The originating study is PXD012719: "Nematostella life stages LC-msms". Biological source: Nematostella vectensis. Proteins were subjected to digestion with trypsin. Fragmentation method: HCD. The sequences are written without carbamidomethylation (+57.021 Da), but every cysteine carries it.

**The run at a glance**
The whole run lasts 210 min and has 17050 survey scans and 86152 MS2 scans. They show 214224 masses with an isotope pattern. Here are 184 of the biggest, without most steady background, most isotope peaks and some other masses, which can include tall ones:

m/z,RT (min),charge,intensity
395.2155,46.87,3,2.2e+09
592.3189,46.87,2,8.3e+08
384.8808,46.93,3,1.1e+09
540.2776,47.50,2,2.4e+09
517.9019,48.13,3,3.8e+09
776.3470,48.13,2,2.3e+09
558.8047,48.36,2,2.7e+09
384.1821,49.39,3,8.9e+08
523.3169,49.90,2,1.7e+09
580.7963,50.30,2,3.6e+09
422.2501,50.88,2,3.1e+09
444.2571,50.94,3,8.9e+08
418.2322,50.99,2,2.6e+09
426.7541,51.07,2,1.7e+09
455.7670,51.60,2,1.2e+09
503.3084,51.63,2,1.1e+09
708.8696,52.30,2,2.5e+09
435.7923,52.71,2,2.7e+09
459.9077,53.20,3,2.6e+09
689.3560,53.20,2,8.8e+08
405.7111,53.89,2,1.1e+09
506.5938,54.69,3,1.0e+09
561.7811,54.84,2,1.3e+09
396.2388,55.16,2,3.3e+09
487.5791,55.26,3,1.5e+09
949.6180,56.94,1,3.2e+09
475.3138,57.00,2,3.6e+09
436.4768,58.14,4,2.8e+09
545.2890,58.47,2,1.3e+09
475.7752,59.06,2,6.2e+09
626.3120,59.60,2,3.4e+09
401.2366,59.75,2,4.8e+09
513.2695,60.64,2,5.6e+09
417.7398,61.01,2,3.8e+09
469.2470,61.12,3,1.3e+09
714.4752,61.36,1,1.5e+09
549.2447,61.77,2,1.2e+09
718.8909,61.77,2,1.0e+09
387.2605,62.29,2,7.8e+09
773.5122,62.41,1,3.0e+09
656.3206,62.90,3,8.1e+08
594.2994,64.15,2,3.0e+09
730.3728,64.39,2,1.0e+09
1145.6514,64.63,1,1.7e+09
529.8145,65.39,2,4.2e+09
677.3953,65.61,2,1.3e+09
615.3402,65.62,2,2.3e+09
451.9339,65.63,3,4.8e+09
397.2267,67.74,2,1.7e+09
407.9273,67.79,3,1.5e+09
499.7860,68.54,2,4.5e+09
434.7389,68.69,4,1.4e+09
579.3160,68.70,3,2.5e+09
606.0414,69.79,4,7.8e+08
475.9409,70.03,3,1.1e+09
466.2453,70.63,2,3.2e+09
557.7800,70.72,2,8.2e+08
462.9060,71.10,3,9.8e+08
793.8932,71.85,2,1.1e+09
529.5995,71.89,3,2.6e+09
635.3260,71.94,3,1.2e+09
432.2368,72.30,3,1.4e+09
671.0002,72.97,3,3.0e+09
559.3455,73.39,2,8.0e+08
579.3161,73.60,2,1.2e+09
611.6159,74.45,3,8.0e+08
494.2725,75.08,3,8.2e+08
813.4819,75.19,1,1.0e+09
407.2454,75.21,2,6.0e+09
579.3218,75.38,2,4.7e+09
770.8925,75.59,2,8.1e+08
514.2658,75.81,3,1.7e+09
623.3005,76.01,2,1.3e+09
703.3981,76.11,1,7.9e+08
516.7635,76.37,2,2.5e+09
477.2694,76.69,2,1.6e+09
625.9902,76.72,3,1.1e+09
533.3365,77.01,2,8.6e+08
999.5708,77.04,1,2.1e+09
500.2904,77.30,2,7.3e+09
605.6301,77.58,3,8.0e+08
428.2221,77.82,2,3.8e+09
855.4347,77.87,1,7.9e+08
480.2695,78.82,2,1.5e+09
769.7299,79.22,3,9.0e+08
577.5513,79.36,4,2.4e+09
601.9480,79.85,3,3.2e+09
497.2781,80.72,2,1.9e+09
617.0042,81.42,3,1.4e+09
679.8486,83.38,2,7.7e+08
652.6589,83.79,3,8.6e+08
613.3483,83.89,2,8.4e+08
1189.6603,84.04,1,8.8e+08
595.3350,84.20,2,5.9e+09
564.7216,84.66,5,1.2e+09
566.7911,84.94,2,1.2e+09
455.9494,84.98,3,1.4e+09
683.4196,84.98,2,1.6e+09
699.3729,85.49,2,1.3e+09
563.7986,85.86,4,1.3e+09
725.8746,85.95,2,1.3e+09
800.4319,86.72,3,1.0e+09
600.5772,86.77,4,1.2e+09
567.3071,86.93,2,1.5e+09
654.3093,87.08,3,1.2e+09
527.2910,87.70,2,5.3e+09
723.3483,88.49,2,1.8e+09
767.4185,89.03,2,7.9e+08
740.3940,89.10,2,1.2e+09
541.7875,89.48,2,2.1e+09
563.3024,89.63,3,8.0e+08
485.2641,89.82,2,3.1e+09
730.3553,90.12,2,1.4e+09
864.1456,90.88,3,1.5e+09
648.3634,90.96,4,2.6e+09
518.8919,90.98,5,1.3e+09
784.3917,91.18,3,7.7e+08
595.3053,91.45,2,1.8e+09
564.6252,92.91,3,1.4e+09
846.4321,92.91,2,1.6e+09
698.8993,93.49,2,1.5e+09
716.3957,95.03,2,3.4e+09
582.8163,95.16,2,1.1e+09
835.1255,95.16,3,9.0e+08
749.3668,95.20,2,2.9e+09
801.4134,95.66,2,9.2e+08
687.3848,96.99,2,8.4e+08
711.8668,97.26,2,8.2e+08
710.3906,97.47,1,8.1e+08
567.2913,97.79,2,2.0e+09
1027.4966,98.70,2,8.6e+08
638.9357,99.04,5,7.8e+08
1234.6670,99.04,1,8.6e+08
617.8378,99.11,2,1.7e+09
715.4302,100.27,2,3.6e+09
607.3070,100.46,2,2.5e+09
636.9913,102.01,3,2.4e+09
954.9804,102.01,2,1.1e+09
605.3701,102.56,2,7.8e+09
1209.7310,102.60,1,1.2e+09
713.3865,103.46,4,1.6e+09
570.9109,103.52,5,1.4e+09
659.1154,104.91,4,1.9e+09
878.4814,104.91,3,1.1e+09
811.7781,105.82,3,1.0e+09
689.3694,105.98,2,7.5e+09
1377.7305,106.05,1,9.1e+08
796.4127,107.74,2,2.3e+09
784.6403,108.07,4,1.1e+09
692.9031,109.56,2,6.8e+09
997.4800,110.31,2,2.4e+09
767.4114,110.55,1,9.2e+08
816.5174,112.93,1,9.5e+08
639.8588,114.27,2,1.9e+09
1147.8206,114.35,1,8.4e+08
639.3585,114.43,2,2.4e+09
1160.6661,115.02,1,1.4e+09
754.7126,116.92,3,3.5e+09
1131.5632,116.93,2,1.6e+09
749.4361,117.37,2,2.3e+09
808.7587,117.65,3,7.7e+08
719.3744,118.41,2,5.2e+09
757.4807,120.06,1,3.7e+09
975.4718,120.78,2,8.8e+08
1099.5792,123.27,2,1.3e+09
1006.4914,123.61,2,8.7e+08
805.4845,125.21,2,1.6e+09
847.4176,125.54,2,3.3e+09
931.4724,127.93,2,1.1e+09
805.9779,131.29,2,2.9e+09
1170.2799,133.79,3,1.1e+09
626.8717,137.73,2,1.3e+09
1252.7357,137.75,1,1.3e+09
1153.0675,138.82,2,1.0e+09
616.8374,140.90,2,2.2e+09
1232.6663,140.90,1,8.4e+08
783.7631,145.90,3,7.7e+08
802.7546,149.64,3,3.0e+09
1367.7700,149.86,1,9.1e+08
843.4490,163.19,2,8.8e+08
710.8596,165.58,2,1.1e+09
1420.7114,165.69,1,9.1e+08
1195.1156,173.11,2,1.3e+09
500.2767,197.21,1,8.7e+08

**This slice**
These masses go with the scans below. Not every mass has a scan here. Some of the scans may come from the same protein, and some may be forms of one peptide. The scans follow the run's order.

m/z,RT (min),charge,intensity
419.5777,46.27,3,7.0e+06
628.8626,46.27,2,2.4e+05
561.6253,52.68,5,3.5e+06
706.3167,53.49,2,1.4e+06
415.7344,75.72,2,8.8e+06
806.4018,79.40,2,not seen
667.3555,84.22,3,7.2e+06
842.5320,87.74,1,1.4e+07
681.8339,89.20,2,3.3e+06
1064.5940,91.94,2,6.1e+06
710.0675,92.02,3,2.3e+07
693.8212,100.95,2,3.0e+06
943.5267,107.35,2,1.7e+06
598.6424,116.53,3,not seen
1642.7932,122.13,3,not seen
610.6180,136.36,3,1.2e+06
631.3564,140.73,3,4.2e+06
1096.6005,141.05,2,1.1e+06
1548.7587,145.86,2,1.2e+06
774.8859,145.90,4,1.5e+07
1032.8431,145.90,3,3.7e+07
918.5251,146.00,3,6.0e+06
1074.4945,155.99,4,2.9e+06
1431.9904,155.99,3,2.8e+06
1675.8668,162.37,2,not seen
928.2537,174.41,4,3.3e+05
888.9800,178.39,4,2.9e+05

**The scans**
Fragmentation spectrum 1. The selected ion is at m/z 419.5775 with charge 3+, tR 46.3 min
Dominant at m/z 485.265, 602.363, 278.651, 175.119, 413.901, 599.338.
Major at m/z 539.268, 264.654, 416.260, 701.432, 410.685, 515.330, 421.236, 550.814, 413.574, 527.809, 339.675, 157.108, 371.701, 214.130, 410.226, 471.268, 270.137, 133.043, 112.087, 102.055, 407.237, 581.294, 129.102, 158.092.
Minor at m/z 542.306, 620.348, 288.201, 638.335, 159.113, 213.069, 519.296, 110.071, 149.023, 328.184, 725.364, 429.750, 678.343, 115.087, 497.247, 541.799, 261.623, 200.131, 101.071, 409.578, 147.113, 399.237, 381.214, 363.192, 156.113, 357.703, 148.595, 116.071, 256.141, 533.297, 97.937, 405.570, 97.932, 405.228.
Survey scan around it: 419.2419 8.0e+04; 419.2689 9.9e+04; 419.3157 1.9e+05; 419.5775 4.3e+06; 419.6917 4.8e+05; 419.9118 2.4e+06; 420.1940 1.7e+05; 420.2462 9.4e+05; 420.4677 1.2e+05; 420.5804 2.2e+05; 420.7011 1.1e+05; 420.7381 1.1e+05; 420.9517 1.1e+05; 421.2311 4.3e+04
Matched peaks:
175.119  y1
288.201  y2
416.260  y3
515.330  y4
602.363  y5
701.432  y6
550.814  y9++
157.108  b2++
214.130  b3++
278.651  b4++
328.184  b5++
371.701  b6++
421.236  b7++
485.265  b8++
158.092  y1-NH3
399.237  y3-NH3
542.306  y9-NH3++
148.595  b2-NH3++
410.226  b3-NH3
539.268  b4-NH3
270.137  b4-NH3++
638.335  b5-NH3
725.364  b6-NH3
363.192  b6-NH3++
533.297  b9-NH3++
413.574  p-H2O+++
413.901  p-NH3+++
101.071  imm. Q
102.055  imm. E
112.087  imm. R-NH3
Interpretation: RRNEVSVQLR (prob. 99%)
Source protein: Importin subunit alpha (NEMVEDRAFT_v1g195115, A7T055)

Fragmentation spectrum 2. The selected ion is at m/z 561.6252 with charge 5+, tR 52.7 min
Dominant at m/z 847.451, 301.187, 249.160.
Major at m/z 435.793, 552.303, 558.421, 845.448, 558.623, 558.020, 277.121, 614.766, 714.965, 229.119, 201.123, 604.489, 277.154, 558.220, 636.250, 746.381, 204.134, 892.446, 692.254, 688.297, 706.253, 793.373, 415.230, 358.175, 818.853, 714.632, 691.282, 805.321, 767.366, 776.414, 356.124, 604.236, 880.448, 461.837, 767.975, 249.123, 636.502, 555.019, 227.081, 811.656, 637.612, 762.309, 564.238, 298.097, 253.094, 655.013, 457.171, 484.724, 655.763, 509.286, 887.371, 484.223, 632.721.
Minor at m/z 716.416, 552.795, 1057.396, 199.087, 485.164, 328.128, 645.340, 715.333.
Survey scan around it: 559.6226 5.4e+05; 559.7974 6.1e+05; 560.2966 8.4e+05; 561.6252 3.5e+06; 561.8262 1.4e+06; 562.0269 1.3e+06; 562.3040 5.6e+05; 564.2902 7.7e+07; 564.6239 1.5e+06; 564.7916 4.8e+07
Matched peaks:
204.134  y2
301.187  y3
415.230  y4
484.223  y8++
564.238  y9++
614.766  y10++
688.297  y11++
818.853  y14++
637.612  y16+++
714.632  y18+++
767.975  y19+++
558.020  p-NH3^5
484.724  y8++ isotope
558.220  p-NH3^5 isotope
558.421  p-NH3^5 2nd isotope
558.623  p-NH3^5 3rd isotope
714.965  y18+++ isotope
Interpretation: WGEECACHHGGFFTCHDHYNPGK with an M+1 precursor (prob. 99%)
Source protein: alpha-L-fucosidase (NEMVEDRAFT_v1g158453, A7RGT0)

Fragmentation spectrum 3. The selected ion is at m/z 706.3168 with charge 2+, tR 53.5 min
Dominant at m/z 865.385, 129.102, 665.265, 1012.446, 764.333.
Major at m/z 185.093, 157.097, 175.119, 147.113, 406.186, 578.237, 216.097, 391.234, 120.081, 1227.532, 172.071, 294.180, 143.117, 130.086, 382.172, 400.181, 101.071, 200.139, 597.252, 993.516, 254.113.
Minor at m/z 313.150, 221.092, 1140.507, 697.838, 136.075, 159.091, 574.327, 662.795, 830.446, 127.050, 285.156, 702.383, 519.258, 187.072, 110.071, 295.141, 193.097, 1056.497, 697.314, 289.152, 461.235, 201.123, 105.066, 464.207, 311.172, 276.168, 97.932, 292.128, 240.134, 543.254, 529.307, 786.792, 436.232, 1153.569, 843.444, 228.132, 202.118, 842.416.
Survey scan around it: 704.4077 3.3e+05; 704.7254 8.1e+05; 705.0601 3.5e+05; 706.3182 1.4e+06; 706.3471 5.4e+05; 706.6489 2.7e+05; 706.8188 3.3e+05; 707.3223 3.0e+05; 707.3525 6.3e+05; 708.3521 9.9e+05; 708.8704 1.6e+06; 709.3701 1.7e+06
Matched peaks:
175.119  y1
406.186  y3
578.237  y5
665.265  y6
764.333  y7
865.385  y8
1012.446  y9
1140.507  y10
1227.532  y11
662.795  y12++
185.093  b2
400.181  b4
254.113  b3-H2O
382.172  b4-H2O
157.097  a2
697.314  p-H2O++
201.123  TV internal
216.097  SQ internal
295.141  PSQ-H2O internal
313.150  PSQ internal
101.071  imm. Q
120.081  imm. F
Interpretation: SPSQFTVSGDCAR (prob. 99%)
Source protein: Catalase immune-responsive domain-containing protein (NEMVEDRAFT_v1g103340, A7S3Q8)

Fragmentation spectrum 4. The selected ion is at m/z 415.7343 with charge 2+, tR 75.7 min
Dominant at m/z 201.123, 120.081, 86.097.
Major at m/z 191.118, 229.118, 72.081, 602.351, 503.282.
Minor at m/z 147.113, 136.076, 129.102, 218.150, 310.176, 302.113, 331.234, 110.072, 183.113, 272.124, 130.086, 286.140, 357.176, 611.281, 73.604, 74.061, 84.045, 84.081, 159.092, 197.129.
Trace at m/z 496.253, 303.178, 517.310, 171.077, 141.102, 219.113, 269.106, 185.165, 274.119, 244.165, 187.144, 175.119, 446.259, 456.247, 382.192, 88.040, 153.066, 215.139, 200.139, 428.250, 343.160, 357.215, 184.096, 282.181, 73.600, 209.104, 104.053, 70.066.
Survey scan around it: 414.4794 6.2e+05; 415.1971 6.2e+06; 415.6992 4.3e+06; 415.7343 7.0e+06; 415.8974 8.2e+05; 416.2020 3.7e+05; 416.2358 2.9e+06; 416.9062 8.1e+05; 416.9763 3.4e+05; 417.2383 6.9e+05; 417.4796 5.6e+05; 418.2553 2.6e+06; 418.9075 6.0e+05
Matched peaks:
147.113  y1
218.150  y2
331.234  y3
446.259  y4
503.282  y5
602.351  y6
229.118  b2
129.102  y1-H2O
130.086  y1-NH3
200.139  y2-H2O
428.250  y4-H2O
310.176  b3-H2O
88.040  a1
201.123  a2
272.124  VGD internal
286.140  GDL internal
357.176  GDLA internal
72.081  imm. V
84.081  imm. K-NH3
86.097  imm. L/I
Interpretation: DLVGDLAK (prob. 99%)
Source protein: alpha-L-fucosidase (NEMVEDRAFT_v1g158453, A7RGT0)

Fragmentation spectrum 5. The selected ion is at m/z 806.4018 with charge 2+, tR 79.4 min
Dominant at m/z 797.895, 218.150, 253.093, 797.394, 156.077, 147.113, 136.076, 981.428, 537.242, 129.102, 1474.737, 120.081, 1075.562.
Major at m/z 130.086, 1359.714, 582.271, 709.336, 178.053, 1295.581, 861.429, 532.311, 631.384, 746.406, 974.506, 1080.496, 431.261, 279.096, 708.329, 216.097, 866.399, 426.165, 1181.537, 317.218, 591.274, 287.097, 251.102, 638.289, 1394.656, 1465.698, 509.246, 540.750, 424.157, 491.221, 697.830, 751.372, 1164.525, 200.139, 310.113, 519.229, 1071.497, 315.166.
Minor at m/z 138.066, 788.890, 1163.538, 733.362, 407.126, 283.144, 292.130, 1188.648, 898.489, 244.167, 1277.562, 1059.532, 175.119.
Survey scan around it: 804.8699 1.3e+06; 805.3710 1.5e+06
Matched peaks:
147.113  y1
218.150  y2
317.218  y3
431.261  y4
532.311  y5
631.384  y6
746.406  y7
861.429  y8
974.506  y9
1075.562  y10
1188.648  y11
1359.714  y13
1474.737  y14
253.093  b2
310.113  b3
424.157  b4
537.242  b5
638.289  b6
751.372  b7
866.399  b8
981.428  b9
491.221  b9++
1080.496  b10
540.750  b10++
1181.537  b11
591.274  b11++
1295.581  b12
1394.656  b13
697.830  b13++
1465.698  b14
129.102  y1-H2O
130.086  y1-NH3
200.139  y2-H2O
407.126  b4-NH3
519.229  b5-H2O
1163.538  b11-H2O
1164.525  b11-NH3
582.271  b11-H2O++
509.246  a5
797.394  p-H2O++
797.895  p-NH3++
216.097  TN internal
287.097  N(deam)GN internal
315.166  VTN internal
Interpretation: HN(deam)GNITLDDVTNVAK (prob. 99%)
Source protein: Large ribosomal subunit protein uL11 (NEMVEDRAFT_v1g176975, A7REW3)

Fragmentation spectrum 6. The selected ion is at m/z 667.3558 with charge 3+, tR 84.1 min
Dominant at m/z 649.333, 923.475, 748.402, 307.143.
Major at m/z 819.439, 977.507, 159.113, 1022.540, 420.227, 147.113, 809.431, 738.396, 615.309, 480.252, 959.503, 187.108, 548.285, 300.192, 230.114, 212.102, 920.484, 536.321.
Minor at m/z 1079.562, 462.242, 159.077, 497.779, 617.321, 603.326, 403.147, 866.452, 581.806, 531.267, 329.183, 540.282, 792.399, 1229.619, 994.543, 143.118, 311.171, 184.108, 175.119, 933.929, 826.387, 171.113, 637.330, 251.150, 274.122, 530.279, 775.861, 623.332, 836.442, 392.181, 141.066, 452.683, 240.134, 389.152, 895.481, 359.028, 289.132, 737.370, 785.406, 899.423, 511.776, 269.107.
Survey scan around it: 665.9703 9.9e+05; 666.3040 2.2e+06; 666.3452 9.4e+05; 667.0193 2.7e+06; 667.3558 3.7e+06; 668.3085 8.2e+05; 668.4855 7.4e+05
Matched peaks: -
Interpretation: no confident match

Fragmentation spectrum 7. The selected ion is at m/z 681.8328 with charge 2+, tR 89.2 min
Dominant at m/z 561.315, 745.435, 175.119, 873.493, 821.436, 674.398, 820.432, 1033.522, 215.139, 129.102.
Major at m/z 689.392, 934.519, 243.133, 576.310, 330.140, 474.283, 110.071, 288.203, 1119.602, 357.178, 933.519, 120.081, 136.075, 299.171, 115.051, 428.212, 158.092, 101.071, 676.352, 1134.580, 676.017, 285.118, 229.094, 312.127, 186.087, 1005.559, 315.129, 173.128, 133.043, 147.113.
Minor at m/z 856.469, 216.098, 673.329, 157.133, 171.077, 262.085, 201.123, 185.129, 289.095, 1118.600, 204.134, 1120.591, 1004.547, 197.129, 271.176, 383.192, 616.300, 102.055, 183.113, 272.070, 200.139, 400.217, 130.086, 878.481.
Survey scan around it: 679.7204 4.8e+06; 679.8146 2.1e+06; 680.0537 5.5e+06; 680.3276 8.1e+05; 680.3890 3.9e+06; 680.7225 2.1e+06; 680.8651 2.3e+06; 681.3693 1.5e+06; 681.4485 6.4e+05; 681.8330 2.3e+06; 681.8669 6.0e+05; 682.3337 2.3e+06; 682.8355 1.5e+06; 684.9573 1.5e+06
Matched peaks:
175.119  y1
288.203  y2
474.283  y3
561.315  y4
674.398  y5
745.435  y6
873.493  y7
1033.522  y8
1134.580  y9
115.051  b2
229.094  b3
330.140  b4
158.092  y1-NH3
271.176  y2-NH3
856.469  y7-NH3
616.300  y10-NH3++
312.127  b4-H2O
157.133  AL-CO internal
173.128  LS-CO internal
183.113  LS-H2O internal
185.129  AL internal
201.123  LS internal
216.098  NT internal
262.085  TC internal
289.095  CQ internal
400.217  QALS internal
101.071  imm. Q
133.043  imm. C(cam)
Interpretation: GGNTCQALSWLR (prob. 99%)
Source protein: Peptidase C1A papain C-terminal domain-containing protein (NEMVEDRAFT_v1g125012, A7SNM3)

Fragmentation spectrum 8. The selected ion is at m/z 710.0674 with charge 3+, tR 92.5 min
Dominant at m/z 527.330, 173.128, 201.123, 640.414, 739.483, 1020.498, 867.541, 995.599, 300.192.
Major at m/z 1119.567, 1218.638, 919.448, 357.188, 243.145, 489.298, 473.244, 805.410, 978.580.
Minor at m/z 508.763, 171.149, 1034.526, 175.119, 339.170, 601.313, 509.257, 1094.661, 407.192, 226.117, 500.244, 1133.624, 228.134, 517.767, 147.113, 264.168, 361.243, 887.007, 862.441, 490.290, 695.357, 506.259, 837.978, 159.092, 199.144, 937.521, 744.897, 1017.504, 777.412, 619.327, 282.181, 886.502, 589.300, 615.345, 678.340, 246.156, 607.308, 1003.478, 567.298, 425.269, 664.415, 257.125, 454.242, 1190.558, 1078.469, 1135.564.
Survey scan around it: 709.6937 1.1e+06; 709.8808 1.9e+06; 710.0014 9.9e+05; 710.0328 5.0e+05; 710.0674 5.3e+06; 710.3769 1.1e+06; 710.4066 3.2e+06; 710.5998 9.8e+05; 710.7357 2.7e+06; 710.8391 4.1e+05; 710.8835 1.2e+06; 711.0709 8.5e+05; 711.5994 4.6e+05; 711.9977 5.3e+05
Matched peaks:
175.119  y1
246.156  y2
527.330  y5
264.168  y5++
640.414  y6
739.483  y7
867.541  y8
995.599  y9
1094.661  y10
837.978  y16++
886.502  y17++
243.145  b2
357.188  b3
454.242  b4
862.441  b8
1034.526  b10
517.767  b10++
567.298  b11++
695.357  b13++
744.897  b14++
978.580  y9-NH3
226.117  b2-NH3
473.244  b9-H2O++
1017.504  b10-NH3
508.763  b10-H2O++
509.257  b10-NH3++
173.128  VT-CO internal
201.123  VT internal
228.134  VQ internal
257.125  QQ internal
282.181  LPA internal
407.192  PPPD internal
506.259  PPPDV internal
607.308  PPPDVT internal
887.007  y17++ isotope
Interpretation: NKNPPPDVTAVQQVLPAIAR (prob. 99%)
Source protein: Importin subunit alpha (NEMVEDRAFT_v1g195115, A7T055)

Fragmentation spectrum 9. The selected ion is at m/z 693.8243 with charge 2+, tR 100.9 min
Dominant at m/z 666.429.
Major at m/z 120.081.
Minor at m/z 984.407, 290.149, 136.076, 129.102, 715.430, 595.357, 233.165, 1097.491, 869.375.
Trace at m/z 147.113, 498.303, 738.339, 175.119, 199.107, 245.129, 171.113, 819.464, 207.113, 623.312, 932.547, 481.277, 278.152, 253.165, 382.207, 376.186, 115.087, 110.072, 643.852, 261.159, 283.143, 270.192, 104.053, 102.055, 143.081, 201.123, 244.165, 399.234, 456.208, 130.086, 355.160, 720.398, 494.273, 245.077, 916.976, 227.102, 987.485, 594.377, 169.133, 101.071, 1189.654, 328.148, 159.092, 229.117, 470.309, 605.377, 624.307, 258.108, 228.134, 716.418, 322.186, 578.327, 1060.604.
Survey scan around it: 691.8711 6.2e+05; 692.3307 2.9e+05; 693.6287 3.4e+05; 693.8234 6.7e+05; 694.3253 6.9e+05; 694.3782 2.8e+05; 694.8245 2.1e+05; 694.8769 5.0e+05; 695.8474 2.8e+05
Matched peaks: -
Interpretation: unassigned

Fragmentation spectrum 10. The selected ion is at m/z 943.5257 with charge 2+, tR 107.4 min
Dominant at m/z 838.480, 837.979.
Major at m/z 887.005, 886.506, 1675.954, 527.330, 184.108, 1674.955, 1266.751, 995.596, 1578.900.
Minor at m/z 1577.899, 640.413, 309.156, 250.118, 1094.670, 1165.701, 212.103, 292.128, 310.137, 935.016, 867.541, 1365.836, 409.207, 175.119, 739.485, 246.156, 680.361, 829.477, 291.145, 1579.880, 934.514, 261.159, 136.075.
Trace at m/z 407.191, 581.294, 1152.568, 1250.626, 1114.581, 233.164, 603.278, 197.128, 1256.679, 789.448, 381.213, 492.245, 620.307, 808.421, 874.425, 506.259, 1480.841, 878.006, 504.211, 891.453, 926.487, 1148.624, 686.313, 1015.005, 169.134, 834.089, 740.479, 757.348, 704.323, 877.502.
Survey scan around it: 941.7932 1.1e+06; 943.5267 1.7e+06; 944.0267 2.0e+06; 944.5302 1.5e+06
Compared with scan 8, this peptide measures about 242.14 Da lighter. The peaks in common include that scan's y5, y6, y7, y8, y9, y10, y16++ and y17++. Shifted by that mass: that scan's b4 to 212.103 (b2 here), b8 to 620.307 (b6 here).
Matched peaks:
175.119  y1
246.156  y2
527.330  y5
640.413  y6
739.485  y7
867.541  y8
995.596  y9
1094.670  y10
1165.701  y11
1266.751  y12
1480.841  y14
1577.899  y15
789.448  y15++
1674.955  y16
837.979  y16++
886.506  y17++
212.103  b2
309.156  b3
620.307  b6
891.453  b9
877.502  y17-H2O++
291.145  b3-H2O
292.128  b3-NH3
504.211  b5-NH3
603.278  b6-NH3
704.323  b7-NH3
874.425  b9-NH3
184.108  a2
934.514  p-H2O++
935.016  p-NH3++
310.137  PPD internal
407.191  PPPD internal
409.207  PPDV internal
506.259  PPPDV internal
581.294  PPDVTA internal
838.480  y16++ isotope
878.006  y17-H2O++ isotope
887.005  y17++ isotope
1578.900  y15 isotope
1675.954  y16 isotope
Interpretation: NPPPDVTAVQQVLPAIAR (prob. 99%)
Source protein: Importin subunit alpha (NEMVEDRAFT_v1g195115, A7T055)

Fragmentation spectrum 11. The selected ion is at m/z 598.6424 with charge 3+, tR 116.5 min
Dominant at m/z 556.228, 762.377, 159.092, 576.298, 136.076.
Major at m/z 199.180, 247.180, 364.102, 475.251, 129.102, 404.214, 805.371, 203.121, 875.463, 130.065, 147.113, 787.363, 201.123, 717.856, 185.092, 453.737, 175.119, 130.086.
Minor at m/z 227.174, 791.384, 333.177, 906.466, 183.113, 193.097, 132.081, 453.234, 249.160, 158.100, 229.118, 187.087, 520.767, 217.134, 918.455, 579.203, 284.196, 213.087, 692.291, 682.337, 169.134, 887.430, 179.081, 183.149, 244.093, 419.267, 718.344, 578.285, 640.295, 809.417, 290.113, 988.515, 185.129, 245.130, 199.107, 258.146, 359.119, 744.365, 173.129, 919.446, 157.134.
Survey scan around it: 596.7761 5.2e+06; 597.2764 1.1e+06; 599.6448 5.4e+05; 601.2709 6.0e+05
Matched peaks:
147.113  y1
333.177  y3
404.214  y4
475.251  y5
576.298  y6
762.377  y7
875.463  y8
227.174  b2
284.196  b3
805.371  b7
918.455  b8
129.102  y1-H2O
130.086  y1-NH3
258.146  y2-H2O
744.365  y7-H2O
787.363  b7-H2O
199.180  a2
201.123  DL-CO internal
229.118  DL internal
244.093  DQ internal
359.119  DQD internal
136.076  imm. Y
159.092  imm. W
Interpretation: LLGYDQDLLWTAAGEK with an M+1 precursor (prob. 99%)
Source protein: alpha-L-fucosidase (NEMVEDRAFT_v1g158453, A7RGT0)

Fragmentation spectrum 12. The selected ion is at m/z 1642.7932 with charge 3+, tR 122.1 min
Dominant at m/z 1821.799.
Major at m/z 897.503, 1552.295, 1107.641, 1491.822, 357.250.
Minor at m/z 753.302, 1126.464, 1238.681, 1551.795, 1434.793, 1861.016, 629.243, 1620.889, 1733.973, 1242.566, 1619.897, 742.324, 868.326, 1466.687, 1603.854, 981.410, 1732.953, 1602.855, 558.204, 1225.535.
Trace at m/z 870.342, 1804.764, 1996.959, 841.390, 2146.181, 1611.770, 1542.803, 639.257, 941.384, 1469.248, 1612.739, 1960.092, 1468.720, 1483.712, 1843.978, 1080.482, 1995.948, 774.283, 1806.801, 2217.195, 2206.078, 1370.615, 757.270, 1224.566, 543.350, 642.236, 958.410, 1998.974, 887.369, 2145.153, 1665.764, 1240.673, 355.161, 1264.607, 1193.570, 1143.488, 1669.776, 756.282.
Matched peaks: -
Interpretation: no reliable match

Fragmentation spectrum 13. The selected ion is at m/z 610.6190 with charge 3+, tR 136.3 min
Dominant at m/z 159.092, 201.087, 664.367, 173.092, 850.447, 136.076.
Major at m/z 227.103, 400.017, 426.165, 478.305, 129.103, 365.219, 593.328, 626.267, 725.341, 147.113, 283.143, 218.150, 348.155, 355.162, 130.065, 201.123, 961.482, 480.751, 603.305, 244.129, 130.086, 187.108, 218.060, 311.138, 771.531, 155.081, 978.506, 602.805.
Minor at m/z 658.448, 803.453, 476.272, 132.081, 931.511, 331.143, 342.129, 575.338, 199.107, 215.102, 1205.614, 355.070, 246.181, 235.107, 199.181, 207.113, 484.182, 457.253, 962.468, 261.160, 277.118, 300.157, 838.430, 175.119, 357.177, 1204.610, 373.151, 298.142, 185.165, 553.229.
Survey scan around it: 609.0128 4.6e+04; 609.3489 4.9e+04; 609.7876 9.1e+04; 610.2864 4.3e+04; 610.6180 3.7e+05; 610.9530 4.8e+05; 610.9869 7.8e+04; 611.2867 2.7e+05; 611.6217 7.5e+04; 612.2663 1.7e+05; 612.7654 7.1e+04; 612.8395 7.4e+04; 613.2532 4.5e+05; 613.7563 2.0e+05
Matched peaks:
147.113  y1
218.150  y2
365.219  y3
478.305  y4
593.328  y5
664.367  y6
850.447  y7
978.506  y8
1204.610  y10
602.805  y10++
201.087  b2
348.155  b3
129.103  y1-H2O
130.086  y1-NH3
201.123  y2-NH3
961.482  y8-NH3
480.751  y8-H2O++
173.092  a2
199.107  PE-CO internal
227.103  PE internal
261.160  LF internal
277.118  EF internal
283.143  FY-CO internal
300.157  ADL internal
311.138  FY internal
342.129  DPE internal
355.162  PEQ internal
373.151  WAD internal
426.165  FYD internal
136.076  imm. Y
159.092  imm. W
603.305  y10++ isotope
1205.614  y10 isotope
Interpretation: AEFYDPEQWADLFAK (prob. 99%)
Source protein: alpha-L-fucosidase (NEMVEDRAFT_v1g158453, A7RGT0)

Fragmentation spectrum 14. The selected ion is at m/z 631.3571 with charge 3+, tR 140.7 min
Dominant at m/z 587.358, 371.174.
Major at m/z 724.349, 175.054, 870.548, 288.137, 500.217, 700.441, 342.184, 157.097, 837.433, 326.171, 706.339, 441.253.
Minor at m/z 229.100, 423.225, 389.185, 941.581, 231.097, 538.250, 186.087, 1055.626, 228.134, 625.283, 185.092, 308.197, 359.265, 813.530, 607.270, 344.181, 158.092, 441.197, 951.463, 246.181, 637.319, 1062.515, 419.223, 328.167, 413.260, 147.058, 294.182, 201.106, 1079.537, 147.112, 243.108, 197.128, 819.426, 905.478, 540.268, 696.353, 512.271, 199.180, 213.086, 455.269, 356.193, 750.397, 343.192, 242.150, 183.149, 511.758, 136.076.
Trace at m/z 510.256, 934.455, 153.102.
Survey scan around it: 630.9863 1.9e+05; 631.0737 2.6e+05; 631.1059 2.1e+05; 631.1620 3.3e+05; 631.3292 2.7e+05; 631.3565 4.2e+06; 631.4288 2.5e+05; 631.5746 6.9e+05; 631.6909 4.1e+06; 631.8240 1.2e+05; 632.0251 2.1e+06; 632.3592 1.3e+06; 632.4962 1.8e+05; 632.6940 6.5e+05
Matched peaks:
147.112  y1
246.181  y2
359.265  y3
587.358  y5
294.182  y5++
700.441  y6
813.530  y7
870.548  y8
941.581  y9
1055.626  y10
185.092  b2
510.256  b5
625.283  b6
724.349  b7
837.433  b8
1079.537  b11
607.270  b6-H2O
706.339  b7-H2O
819.426  b8-H2O
934.455  b9-NH3
1062.515  b11-NH3
157.097  a2
696.353  a7
158.092  NA-CO internal
186.087  NA internal
201.106  PM-CO internal
228.134  IN internal
229.100  PM internal
242.150  AGL internal
243.108  NAG internal
308.197  PPI internal
326.171  PID internal
342.184  IPM internal
356.193  INAG internal
423.225  PPID internal
441.197  PIDD internal
441.253  PMLV internal
455.269  LIPM internal
538.250  PPIDD internal
540.268  PIDDV internal
637.319  PPIDDV internal
Interpretation: SPPIDDVINAGLIPMLVK (prob. 99%)
Source protein: Importin subunit alpha (NEMVEDRAFT_v1g195115, A7T055)

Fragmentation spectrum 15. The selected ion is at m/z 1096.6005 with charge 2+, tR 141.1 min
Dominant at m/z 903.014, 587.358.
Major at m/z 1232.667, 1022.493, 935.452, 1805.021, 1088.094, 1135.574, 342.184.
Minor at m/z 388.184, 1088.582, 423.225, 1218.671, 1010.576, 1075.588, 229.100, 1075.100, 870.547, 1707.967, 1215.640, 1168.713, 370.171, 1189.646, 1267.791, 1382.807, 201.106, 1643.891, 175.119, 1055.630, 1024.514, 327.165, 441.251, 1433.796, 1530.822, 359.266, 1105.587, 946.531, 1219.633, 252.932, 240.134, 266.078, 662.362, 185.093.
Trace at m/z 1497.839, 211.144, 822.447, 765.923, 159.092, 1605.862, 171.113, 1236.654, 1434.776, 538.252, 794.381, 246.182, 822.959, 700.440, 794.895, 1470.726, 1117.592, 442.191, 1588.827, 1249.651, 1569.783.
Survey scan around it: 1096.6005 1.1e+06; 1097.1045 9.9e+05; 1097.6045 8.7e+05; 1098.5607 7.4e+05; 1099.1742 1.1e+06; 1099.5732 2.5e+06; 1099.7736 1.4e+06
Compared with scan 14, this peptide measures about 300.14 Da heavier. Shared peaks include that scan's y2, y3, y5, y6, y8 and y10.
Matched peaks:
246.182  y2
359.266  y3
587.358  y5
700.440  y6
870.547  y8
1055.630  y10
1168.713  y11
1267.791  y12
1382.807  y13
1497.839  y14
1707.967  y16
1805.021  y17
903.014  y17++
946.531  y18++
1010.576  y19++
388.184  b3
1605.862  b15
370.171  b3-H2O
1588.827  b15-NH3
1088.094  p-NH3++
171.113  GL internal
185.093  SP internal
201.106  PM-CO internal
211.144  PI internal
229.100  PM internal
342.184  IPM internal
423.225  PPID internal
441.251  PMLV internal
538.252  PPIDD internal
Interpretation: (carb)-EKSPPIDDVINAGLIPMLVK (prob. 85%) or something else (prob. 15%)
Source protein: Importin subunit alpha (NEMVEDRAFT_v1g195115, A7T055)

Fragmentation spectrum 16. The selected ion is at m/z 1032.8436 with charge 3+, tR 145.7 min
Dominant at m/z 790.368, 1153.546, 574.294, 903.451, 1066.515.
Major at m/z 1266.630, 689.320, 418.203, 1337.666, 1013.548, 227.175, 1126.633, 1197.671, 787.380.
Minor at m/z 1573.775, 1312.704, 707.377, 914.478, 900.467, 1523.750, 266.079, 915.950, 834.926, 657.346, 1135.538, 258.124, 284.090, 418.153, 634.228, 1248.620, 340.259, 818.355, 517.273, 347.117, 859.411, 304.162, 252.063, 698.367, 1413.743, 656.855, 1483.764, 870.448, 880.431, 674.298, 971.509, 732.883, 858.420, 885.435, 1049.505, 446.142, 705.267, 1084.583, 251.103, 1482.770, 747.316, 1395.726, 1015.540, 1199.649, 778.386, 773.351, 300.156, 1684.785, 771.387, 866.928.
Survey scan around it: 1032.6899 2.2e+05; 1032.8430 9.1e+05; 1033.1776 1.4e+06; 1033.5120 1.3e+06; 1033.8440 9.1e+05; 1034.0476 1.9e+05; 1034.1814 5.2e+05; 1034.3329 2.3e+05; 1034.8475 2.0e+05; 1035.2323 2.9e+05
Matched peaks:
304.162  y2
418.203  y3
517.273  y4
574.294  y5
689.320  y6
790.368  y7
903.451  y8
1066.515  y9
1153.546  y10
1266.630  y11
1337.666  y12
1523.750  y13
227.175  b2
340.259  b3
657.346  b6
914.478  b8
1013.548  b9
1126.633  b10
1197.671  b11
1312.704  b12
656.855  b12++
1413.743  b13
707.377  b13++
1573.775  b14
880.431  b15++
915.950  b16++
885.435  y8-H2O
1135.538  y10-H2O
1248.620  y11-H2O
1395.726  b13-H2O
698.367  b13-H2O++
778.386  b14-H2O++
251.103  SY internal
258.124  WA internal
300.156  LAD internal
347.117  CW internal
418.153  CWA internal
Interpretation: LILSDDKEVLADTCWALSYLTDGVNER (prob. 99%)
Source protein: Importin subunit alpha (NEMVEDRAFT_v1g195115, A7T055)

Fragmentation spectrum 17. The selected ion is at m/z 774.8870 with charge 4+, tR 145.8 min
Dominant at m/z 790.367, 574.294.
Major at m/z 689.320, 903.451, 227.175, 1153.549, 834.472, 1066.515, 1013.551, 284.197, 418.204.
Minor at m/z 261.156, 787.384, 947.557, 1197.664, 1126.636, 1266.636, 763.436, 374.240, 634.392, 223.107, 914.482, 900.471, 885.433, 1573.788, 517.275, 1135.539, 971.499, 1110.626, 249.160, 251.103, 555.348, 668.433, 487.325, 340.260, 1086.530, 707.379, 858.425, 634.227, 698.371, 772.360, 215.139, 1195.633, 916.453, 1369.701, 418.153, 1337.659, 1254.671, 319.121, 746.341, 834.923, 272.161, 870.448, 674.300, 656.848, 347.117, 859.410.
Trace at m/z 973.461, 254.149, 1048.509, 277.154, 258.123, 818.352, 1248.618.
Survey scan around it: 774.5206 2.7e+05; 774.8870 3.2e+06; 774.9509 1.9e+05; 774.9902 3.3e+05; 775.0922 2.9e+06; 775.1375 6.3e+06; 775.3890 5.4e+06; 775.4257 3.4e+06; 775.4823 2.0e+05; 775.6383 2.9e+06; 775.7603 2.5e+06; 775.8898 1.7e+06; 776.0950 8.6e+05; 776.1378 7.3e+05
Same neutral mass as scan 16, in a different charge state and at about the same time. The peaks in common include that scan's y5, y6, y7, y8, y9, y10, y11 and y12.
Matched peaks:
418.204  y3
517.275  y4
574.294  y5
689.320  y6
790.367  y7
903.451  y8
1066.515  y9
1153.549  y10
1266.636  y11
1337.659  y12
227.175  b2
340.260  b3
914.482  b8
1013.551  b9
1126.636  b10
1197.664  b11
656.848  b12++
707.379  b13++
1573.788  b14
787.384  b14++
772.360  y7-H2O
885.433  y8-H2O
1048.509  y9-H2O
1135.539  y10-H2O
1248.618  y11-H2O
698.371  b13-H2O++
215.139  LT internal
223.107  SY-CO internal
249.160  YL-CO internal
251.103  SY internal
254.149  ALS-H2O internal
258.123  WA internal
272.161  ALS internal
277.154  YL internal
319.121  CW-CO internal
347.117  CW internal
418.153  CWA internal
Interpretation: LILSDDKEVLADTCWALSYLTDGVNER (prob. 99%)
Source protein: Importin subunit alpha (NEMVEDRAFT_v1g195115, A7T055)
Probable co-eluting peptide: VALITGITGQDGSYLAEFLLNK/3 at m/z 775.09, with y2 261.156, b3 284.197, y3 374.240, y4 487.325, b6 555.348, y5 634.392, b7 668.433, y6 763.436, y7 834.472, y8 947.557, y11 1254.671, y12 1369.701

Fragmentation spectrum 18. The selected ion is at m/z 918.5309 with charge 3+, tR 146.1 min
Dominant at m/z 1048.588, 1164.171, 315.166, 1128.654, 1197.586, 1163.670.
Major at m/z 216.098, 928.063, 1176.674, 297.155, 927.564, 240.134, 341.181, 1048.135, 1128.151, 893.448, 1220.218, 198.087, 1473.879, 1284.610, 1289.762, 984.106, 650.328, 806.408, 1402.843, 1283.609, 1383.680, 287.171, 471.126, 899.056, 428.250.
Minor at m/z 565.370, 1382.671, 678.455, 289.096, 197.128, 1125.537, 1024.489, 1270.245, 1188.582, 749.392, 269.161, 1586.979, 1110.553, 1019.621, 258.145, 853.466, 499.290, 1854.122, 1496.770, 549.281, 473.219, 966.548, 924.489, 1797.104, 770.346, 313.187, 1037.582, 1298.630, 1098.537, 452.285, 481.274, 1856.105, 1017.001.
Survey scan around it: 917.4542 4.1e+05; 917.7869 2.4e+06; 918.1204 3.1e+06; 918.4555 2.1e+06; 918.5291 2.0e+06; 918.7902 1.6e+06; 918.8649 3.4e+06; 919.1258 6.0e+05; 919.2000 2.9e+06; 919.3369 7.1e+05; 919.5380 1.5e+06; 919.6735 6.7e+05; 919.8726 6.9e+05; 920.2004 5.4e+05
Matched peaks:
1048.588  y9
1176.674  y10
1289.762  y11
1402.843  y12
1473.879  y13
1797.104  y16
899.056  y16++
1854.122  y17
927.564  y17++
984.106  y18++
1019.621  y19++
1048.135  y20++
1128.151  y21++
1163.670  y22++
1220.218  y23++
216.098  b2
315.166  b3
428.250  b4
499.290  b5
198.087  b2-H2O
297.155  b3-H2O
481.274  b5-H2O
770.346  b8-NH3
287.171  a3
289.096  ACG internal
313.187  KPS internal
928.063  y17++ isotope
1128.654  y21++ isotope
1164.171  y22++ isotope
Interpretation: NTVIACGALGPLLALIKPSTSIQFLR (prob. 99%)
Source protein: Importin subunit alpha (NEMVEDRAFT_v1g195115, A7T055)

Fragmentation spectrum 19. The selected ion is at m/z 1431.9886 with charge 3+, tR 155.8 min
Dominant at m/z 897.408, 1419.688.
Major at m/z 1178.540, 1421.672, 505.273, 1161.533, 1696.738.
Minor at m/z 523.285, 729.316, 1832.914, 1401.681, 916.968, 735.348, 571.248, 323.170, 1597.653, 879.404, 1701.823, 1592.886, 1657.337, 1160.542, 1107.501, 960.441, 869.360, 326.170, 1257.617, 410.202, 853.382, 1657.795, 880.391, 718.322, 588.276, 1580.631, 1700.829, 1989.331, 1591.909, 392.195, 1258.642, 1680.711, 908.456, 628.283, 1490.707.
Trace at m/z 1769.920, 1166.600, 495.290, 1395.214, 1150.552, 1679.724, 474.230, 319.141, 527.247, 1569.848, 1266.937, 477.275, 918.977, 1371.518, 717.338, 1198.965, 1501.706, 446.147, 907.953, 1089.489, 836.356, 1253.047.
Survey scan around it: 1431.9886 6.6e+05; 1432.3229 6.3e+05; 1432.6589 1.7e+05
Matched peaks:
571.248  y5
729.316  y7
897.408  y9
1419.688  y14
1490.707  y15
869.360  b7
1597.653  b13
1696.738  b14
879.404  y9-H2O
880.391  y9-NH3
1401.681  y14-H2O
1580.631  b13-NH3
1679.724  b14-NH3
319.141  GFN internal
323.170  PPQ internal
326.170  VPE internal
410.202  PPQS internal
446.147  SDEN internal
474.230  PATGF internal
523.285  PPQSI internal
527.247  PEVSN internal
588.276  PATGFN internal
Interpretation: YFSDENIEEENNLVPEVSNTGFQFAPPQSIPATGFNFGS with an M+1 precursor (prob. 50%) or YFSDENIEEENNLVPEVSN(deam)TGFQFAPPQSIPATGFNFGS (prob. 10%) or something else (prob. 40%)
Source protein: Importin subunit alpha (NEMVEDRAFT_v1g195115, A7T055), if the peptide is right

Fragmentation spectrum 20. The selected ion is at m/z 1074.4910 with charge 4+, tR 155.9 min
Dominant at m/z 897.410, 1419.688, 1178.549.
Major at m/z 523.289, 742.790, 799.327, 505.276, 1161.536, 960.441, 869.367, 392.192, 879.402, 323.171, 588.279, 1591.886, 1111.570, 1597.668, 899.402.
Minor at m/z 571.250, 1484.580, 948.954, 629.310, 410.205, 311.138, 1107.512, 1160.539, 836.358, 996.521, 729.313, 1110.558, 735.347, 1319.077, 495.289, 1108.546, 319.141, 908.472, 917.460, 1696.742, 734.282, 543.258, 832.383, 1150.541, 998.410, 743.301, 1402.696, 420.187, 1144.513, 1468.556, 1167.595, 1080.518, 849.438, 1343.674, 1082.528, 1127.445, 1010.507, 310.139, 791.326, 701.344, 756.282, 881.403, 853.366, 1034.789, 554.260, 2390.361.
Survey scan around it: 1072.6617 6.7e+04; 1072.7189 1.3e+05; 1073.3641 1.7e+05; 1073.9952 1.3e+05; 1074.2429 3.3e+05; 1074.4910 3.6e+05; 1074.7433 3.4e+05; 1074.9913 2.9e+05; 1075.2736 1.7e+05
Matched peaks:
310.139  y3
571.250  y5
729.313  y7
897.410  y9
1419.688  y14
311.138  b2
756.282  b6
869.367  b7
998.410  b8
1127.445  b9
1484.580  b12
1597.668  b13
1696.742  b14
879.402  y9-H2O
319.141  GFN internal
323.171  PPQ internal
410.205  PPQS internal
420.187  TGFN internal
523.289  PPQSI internal
588.279  PATGFN internal
Interpretation: YFSDENIEEENNLVPEVSN(deam)TGFQFAPPQSIPATGFNFGS with an M+1 precursor (prob. 55%) or YFSDENIEEENNLVPEVSNTGFQFAPPQSIPATGFNFGS with an M+2 precursor (prob. 20%) or YFSDENIEEENNLVPEVSNTGFQ(deam)FAPPQSIPATGFNFGS with an M+1 precursor (prob. 15%)
Source protein: Importin subunit alpha (NEMVEDRAFT_v1g195115, A7T055)

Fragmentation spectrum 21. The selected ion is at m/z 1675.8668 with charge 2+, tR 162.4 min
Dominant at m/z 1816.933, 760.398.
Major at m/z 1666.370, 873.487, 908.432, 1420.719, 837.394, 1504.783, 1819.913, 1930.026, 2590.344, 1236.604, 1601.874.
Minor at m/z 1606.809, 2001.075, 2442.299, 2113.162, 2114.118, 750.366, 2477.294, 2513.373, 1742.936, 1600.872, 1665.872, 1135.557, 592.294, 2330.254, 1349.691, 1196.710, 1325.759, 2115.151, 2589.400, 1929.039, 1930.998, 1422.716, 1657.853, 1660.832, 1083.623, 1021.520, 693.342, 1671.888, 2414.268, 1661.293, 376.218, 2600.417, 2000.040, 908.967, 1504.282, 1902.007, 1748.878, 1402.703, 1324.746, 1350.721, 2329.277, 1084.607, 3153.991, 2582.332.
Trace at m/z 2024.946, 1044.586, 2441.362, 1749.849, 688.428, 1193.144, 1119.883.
Matched peaks:
376.218  y3
592.294  y5
693.342  y6
750.366  y7
837.394  y8
908.432  y9
1021.520  y10
1135.557  y11
1236.604  y12
1349.691  y13
1420.719  y14
1606.809  y15
1748.878  y17
2589.400  y24
1504.282  y27++
760.398  b6
873.487  b7
1083.623  b9
1196.710  b10
1324.746  b11
1600.872  b13
1671.888  b14
1742.936  b15
1929.039  b16
2000.040  b17
2113.162  b18
2441.362  b21
1402.703  y14-H2O
1660.832  y16-NH3
2582.332  b23-NH3
1665.872  p-H2O++
1666.370  p-NH3++
1325.759  b11 isotope
1504.783  y27++ isotope
1601.874  b13 isotope
Interpretation: LLDRFDLPLLQFEAAWALTNIASGTSEQTK with an M+2 precursor (prob. 45%) or LLDRFDLPLLQ(deam)FEAAWALTNIASGTSEQTK with an M+1 precursor (prob. 45%)
Source protein: Importin subunit alpha (NEMVEDRAFT_v1g195115, A7T055)

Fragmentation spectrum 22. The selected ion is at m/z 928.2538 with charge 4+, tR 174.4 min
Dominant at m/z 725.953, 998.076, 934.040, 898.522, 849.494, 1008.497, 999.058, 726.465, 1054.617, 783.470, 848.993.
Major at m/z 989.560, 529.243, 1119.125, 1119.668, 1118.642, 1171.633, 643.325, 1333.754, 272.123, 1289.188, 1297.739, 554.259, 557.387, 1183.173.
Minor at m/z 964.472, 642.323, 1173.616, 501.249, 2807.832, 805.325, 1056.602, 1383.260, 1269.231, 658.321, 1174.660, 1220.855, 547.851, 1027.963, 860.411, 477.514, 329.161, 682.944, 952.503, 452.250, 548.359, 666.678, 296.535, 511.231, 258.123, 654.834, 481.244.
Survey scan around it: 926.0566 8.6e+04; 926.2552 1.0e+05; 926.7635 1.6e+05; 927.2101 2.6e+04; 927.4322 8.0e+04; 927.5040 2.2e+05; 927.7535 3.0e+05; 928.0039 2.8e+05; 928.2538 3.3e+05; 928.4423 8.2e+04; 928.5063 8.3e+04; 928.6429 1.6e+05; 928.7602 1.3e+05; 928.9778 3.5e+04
Matched peaks:
557.387  y4
547.851  y9++
725.953  y13++
783.470  y14++
848.993  y15++
898.522  y16++
934.040  y17++
998.076  y18++
1054.617  y19++
1118.642  y20++
1383.260  y26++
272.123  b3
529.243  b5
642.323  b6
989.560  y18-NH3++
511.231  b5-H2O
258.123  AW internal
329.161  AAW internal
643.325  b6 isotope
849.494  y15++ isotope
Interpretation: EAAWAISNVTAGTAQQIQAVMDSGLVPLIVDILRR with an M+3 precursor (prob. 60%) or EAAWAISN(deam)VTAGTAQQIQAVMDSGLVPLIVDILRR with an M+2 precursor (prob. 20%) or something else (prob. 20%)
Source protein: Importin subunit alpha (NEMVEDRAFT_v1g195115, A7T055), if the peptide is right

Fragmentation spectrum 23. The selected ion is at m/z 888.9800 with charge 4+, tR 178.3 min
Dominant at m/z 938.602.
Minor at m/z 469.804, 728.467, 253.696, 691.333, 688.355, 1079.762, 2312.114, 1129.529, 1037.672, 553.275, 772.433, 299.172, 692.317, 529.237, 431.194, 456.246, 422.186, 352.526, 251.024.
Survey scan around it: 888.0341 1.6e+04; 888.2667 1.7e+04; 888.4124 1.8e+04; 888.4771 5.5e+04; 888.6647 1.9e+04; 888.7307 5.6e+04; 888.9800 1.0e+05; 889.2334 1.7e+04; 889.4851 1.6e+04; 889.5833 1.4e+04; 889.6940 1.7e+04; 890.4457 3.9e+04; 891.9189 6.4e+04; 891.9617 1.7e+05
Matched peaks:
728.467  y6
938.602  y8
469.804  y8++
1037.672  y9
529.237  b5
299.172  QAV internal
Interpretation: EAAWAISNVTAGTAQQIQAVMDSGLVPLIVDILR with an M+2 precursor (prob. 55%) or something else (prob. 45%)
Source protein: Importin subunit alpha (NEMVEDRAFT_v1g195115, A7T055), if the peptide is right

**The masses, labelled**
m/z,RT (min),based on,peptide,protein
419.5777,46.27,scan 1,RRNEVSVQLR,Importin subunit alpha (A7T055)
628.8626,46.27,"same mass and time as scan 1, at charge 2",RRNEVSVQLR,Importin subunit alpha (A7T055)
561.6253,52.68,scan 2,WGEECACHHGGFFTCHDHYNPGK with an M+1 precursor,alpha-L-fucosidase (A7RGT0)
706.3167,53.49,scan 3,SPSQFTVSGDCAR,Catalase immune-responsive domain-containing protein (A7S3Q8)
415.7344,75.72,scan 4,DLVGDLAK,alpha-L-fucosidase (A7RGT0)
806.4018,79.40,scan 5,HN(deam)GNITLDDVTNVAK,Large ribosomal subunit protein uL11 (A7REW3)
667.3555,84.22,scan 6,not assigned,-
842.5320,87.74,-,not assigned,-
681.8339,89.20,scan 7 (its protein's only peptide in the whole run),GGNTCQALSWLR,Peptidase C1A papain C-terminal domain-containing protein (A7SNM3) (rests on one peptide)
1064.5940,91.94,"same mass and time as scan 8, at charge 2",NKNPPPDVTAVQQVLPAIAR,Importin subunit alpha (A7T055)
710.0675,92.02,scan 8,NKNPPPDVTAVQQVLPAIAR,Importin subunit alpha (A7T055)
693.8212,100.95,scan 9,not assigned,-
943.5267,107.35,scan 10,NPPPDVTAVQQVLPAIAR,Importin subunit alpha (A7T055)
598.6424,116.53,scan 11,LLGYDQDLLWTAAGEK with an M+1 precursor,alpha-L-fucosidase (A7RGT0)
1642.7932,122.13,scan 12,not assigned,-
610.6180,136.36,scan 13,AEFYDPEQWADLFAK,alpha-L-fucosidase (A7RGT0)
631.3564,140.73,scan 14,SPPIDDVINAGLIPMLVK,Importin subunit alpha (A7T055)
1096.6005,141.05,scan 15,(carb)-EKSPPIDDVINAGLIPMLVK,Importin subunit alpha (A7T055)
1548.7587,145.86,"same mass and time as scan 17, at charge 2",LILSDDKEVLADTCWALSYLTDGVNER,Importin subunit alpha (A7T055)
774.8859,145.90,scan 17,LILSDDKEVLADTCWALSYLTDGVNER,Importin subunit alpha (A7T055)
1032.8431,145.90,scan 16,LILSDDKEVLADTCWALSYLTDGVNER,Importin subunit alpha (A7T055)
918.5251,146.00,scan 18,NTVIACGALGPLLALIKPSTSIQFLR,Importin subunit alpha (A7T055)
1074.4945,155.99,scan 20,YFSDENIEEENNLVPEVSN(deam)TGFQFAPPQSIPATGFNFGS with an M+1 precursor (uncertain),Importin subunit alpha (A7T055)
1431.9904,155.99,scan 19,YFSDENIEEENNLVPEVSNTGFQFAPPQSIPATGFNFGS with an M+1 precursor (only a guess),"Importin subunit alpha (A7T055), if the peptide is right"
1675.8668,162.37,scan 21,LLDRFDLPLLQFEAAWALTNIASGTSEQTK with an M+2 precursor (uncertain),Importin subunit alpha (A7T055)
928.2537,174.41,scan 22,EAAWAISNVTAGTAQQIQAVMDSGLVPLIVDILRR with an M+3 precursor (uncertain),"Importin subunit alpha (A7T055), if the peptide is right"
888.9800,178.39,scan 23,EAAWAISNVTAGTAQQIQAVMDSGLVPLIVDILR with an M+2 precursor (uncertain),"Importin subunit alpha (A7T055), if the peptide is right"

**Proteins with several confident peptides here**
- Scans 1, 8, 10, 14, 15, 16, 17, 18, 20 and 21: 9 peptides of Importin subunit alpha (NEMVEDRAFT_v1g195115, A7T055). These scans cover residues 24-33, 101-150, 192-217, 229-275 and 486-524 of its 524 residues. Scans 19, 22 and 23 may belong here too.
- Scans 2, 4, 11 and 13: 4 peptides of alpha-L-fucosidase (NEMVEDRAFT_v1g158453, A7RGT0). These scans cover residues 98-112, 149-156, 251-273 and 412-427 of its 455 residues.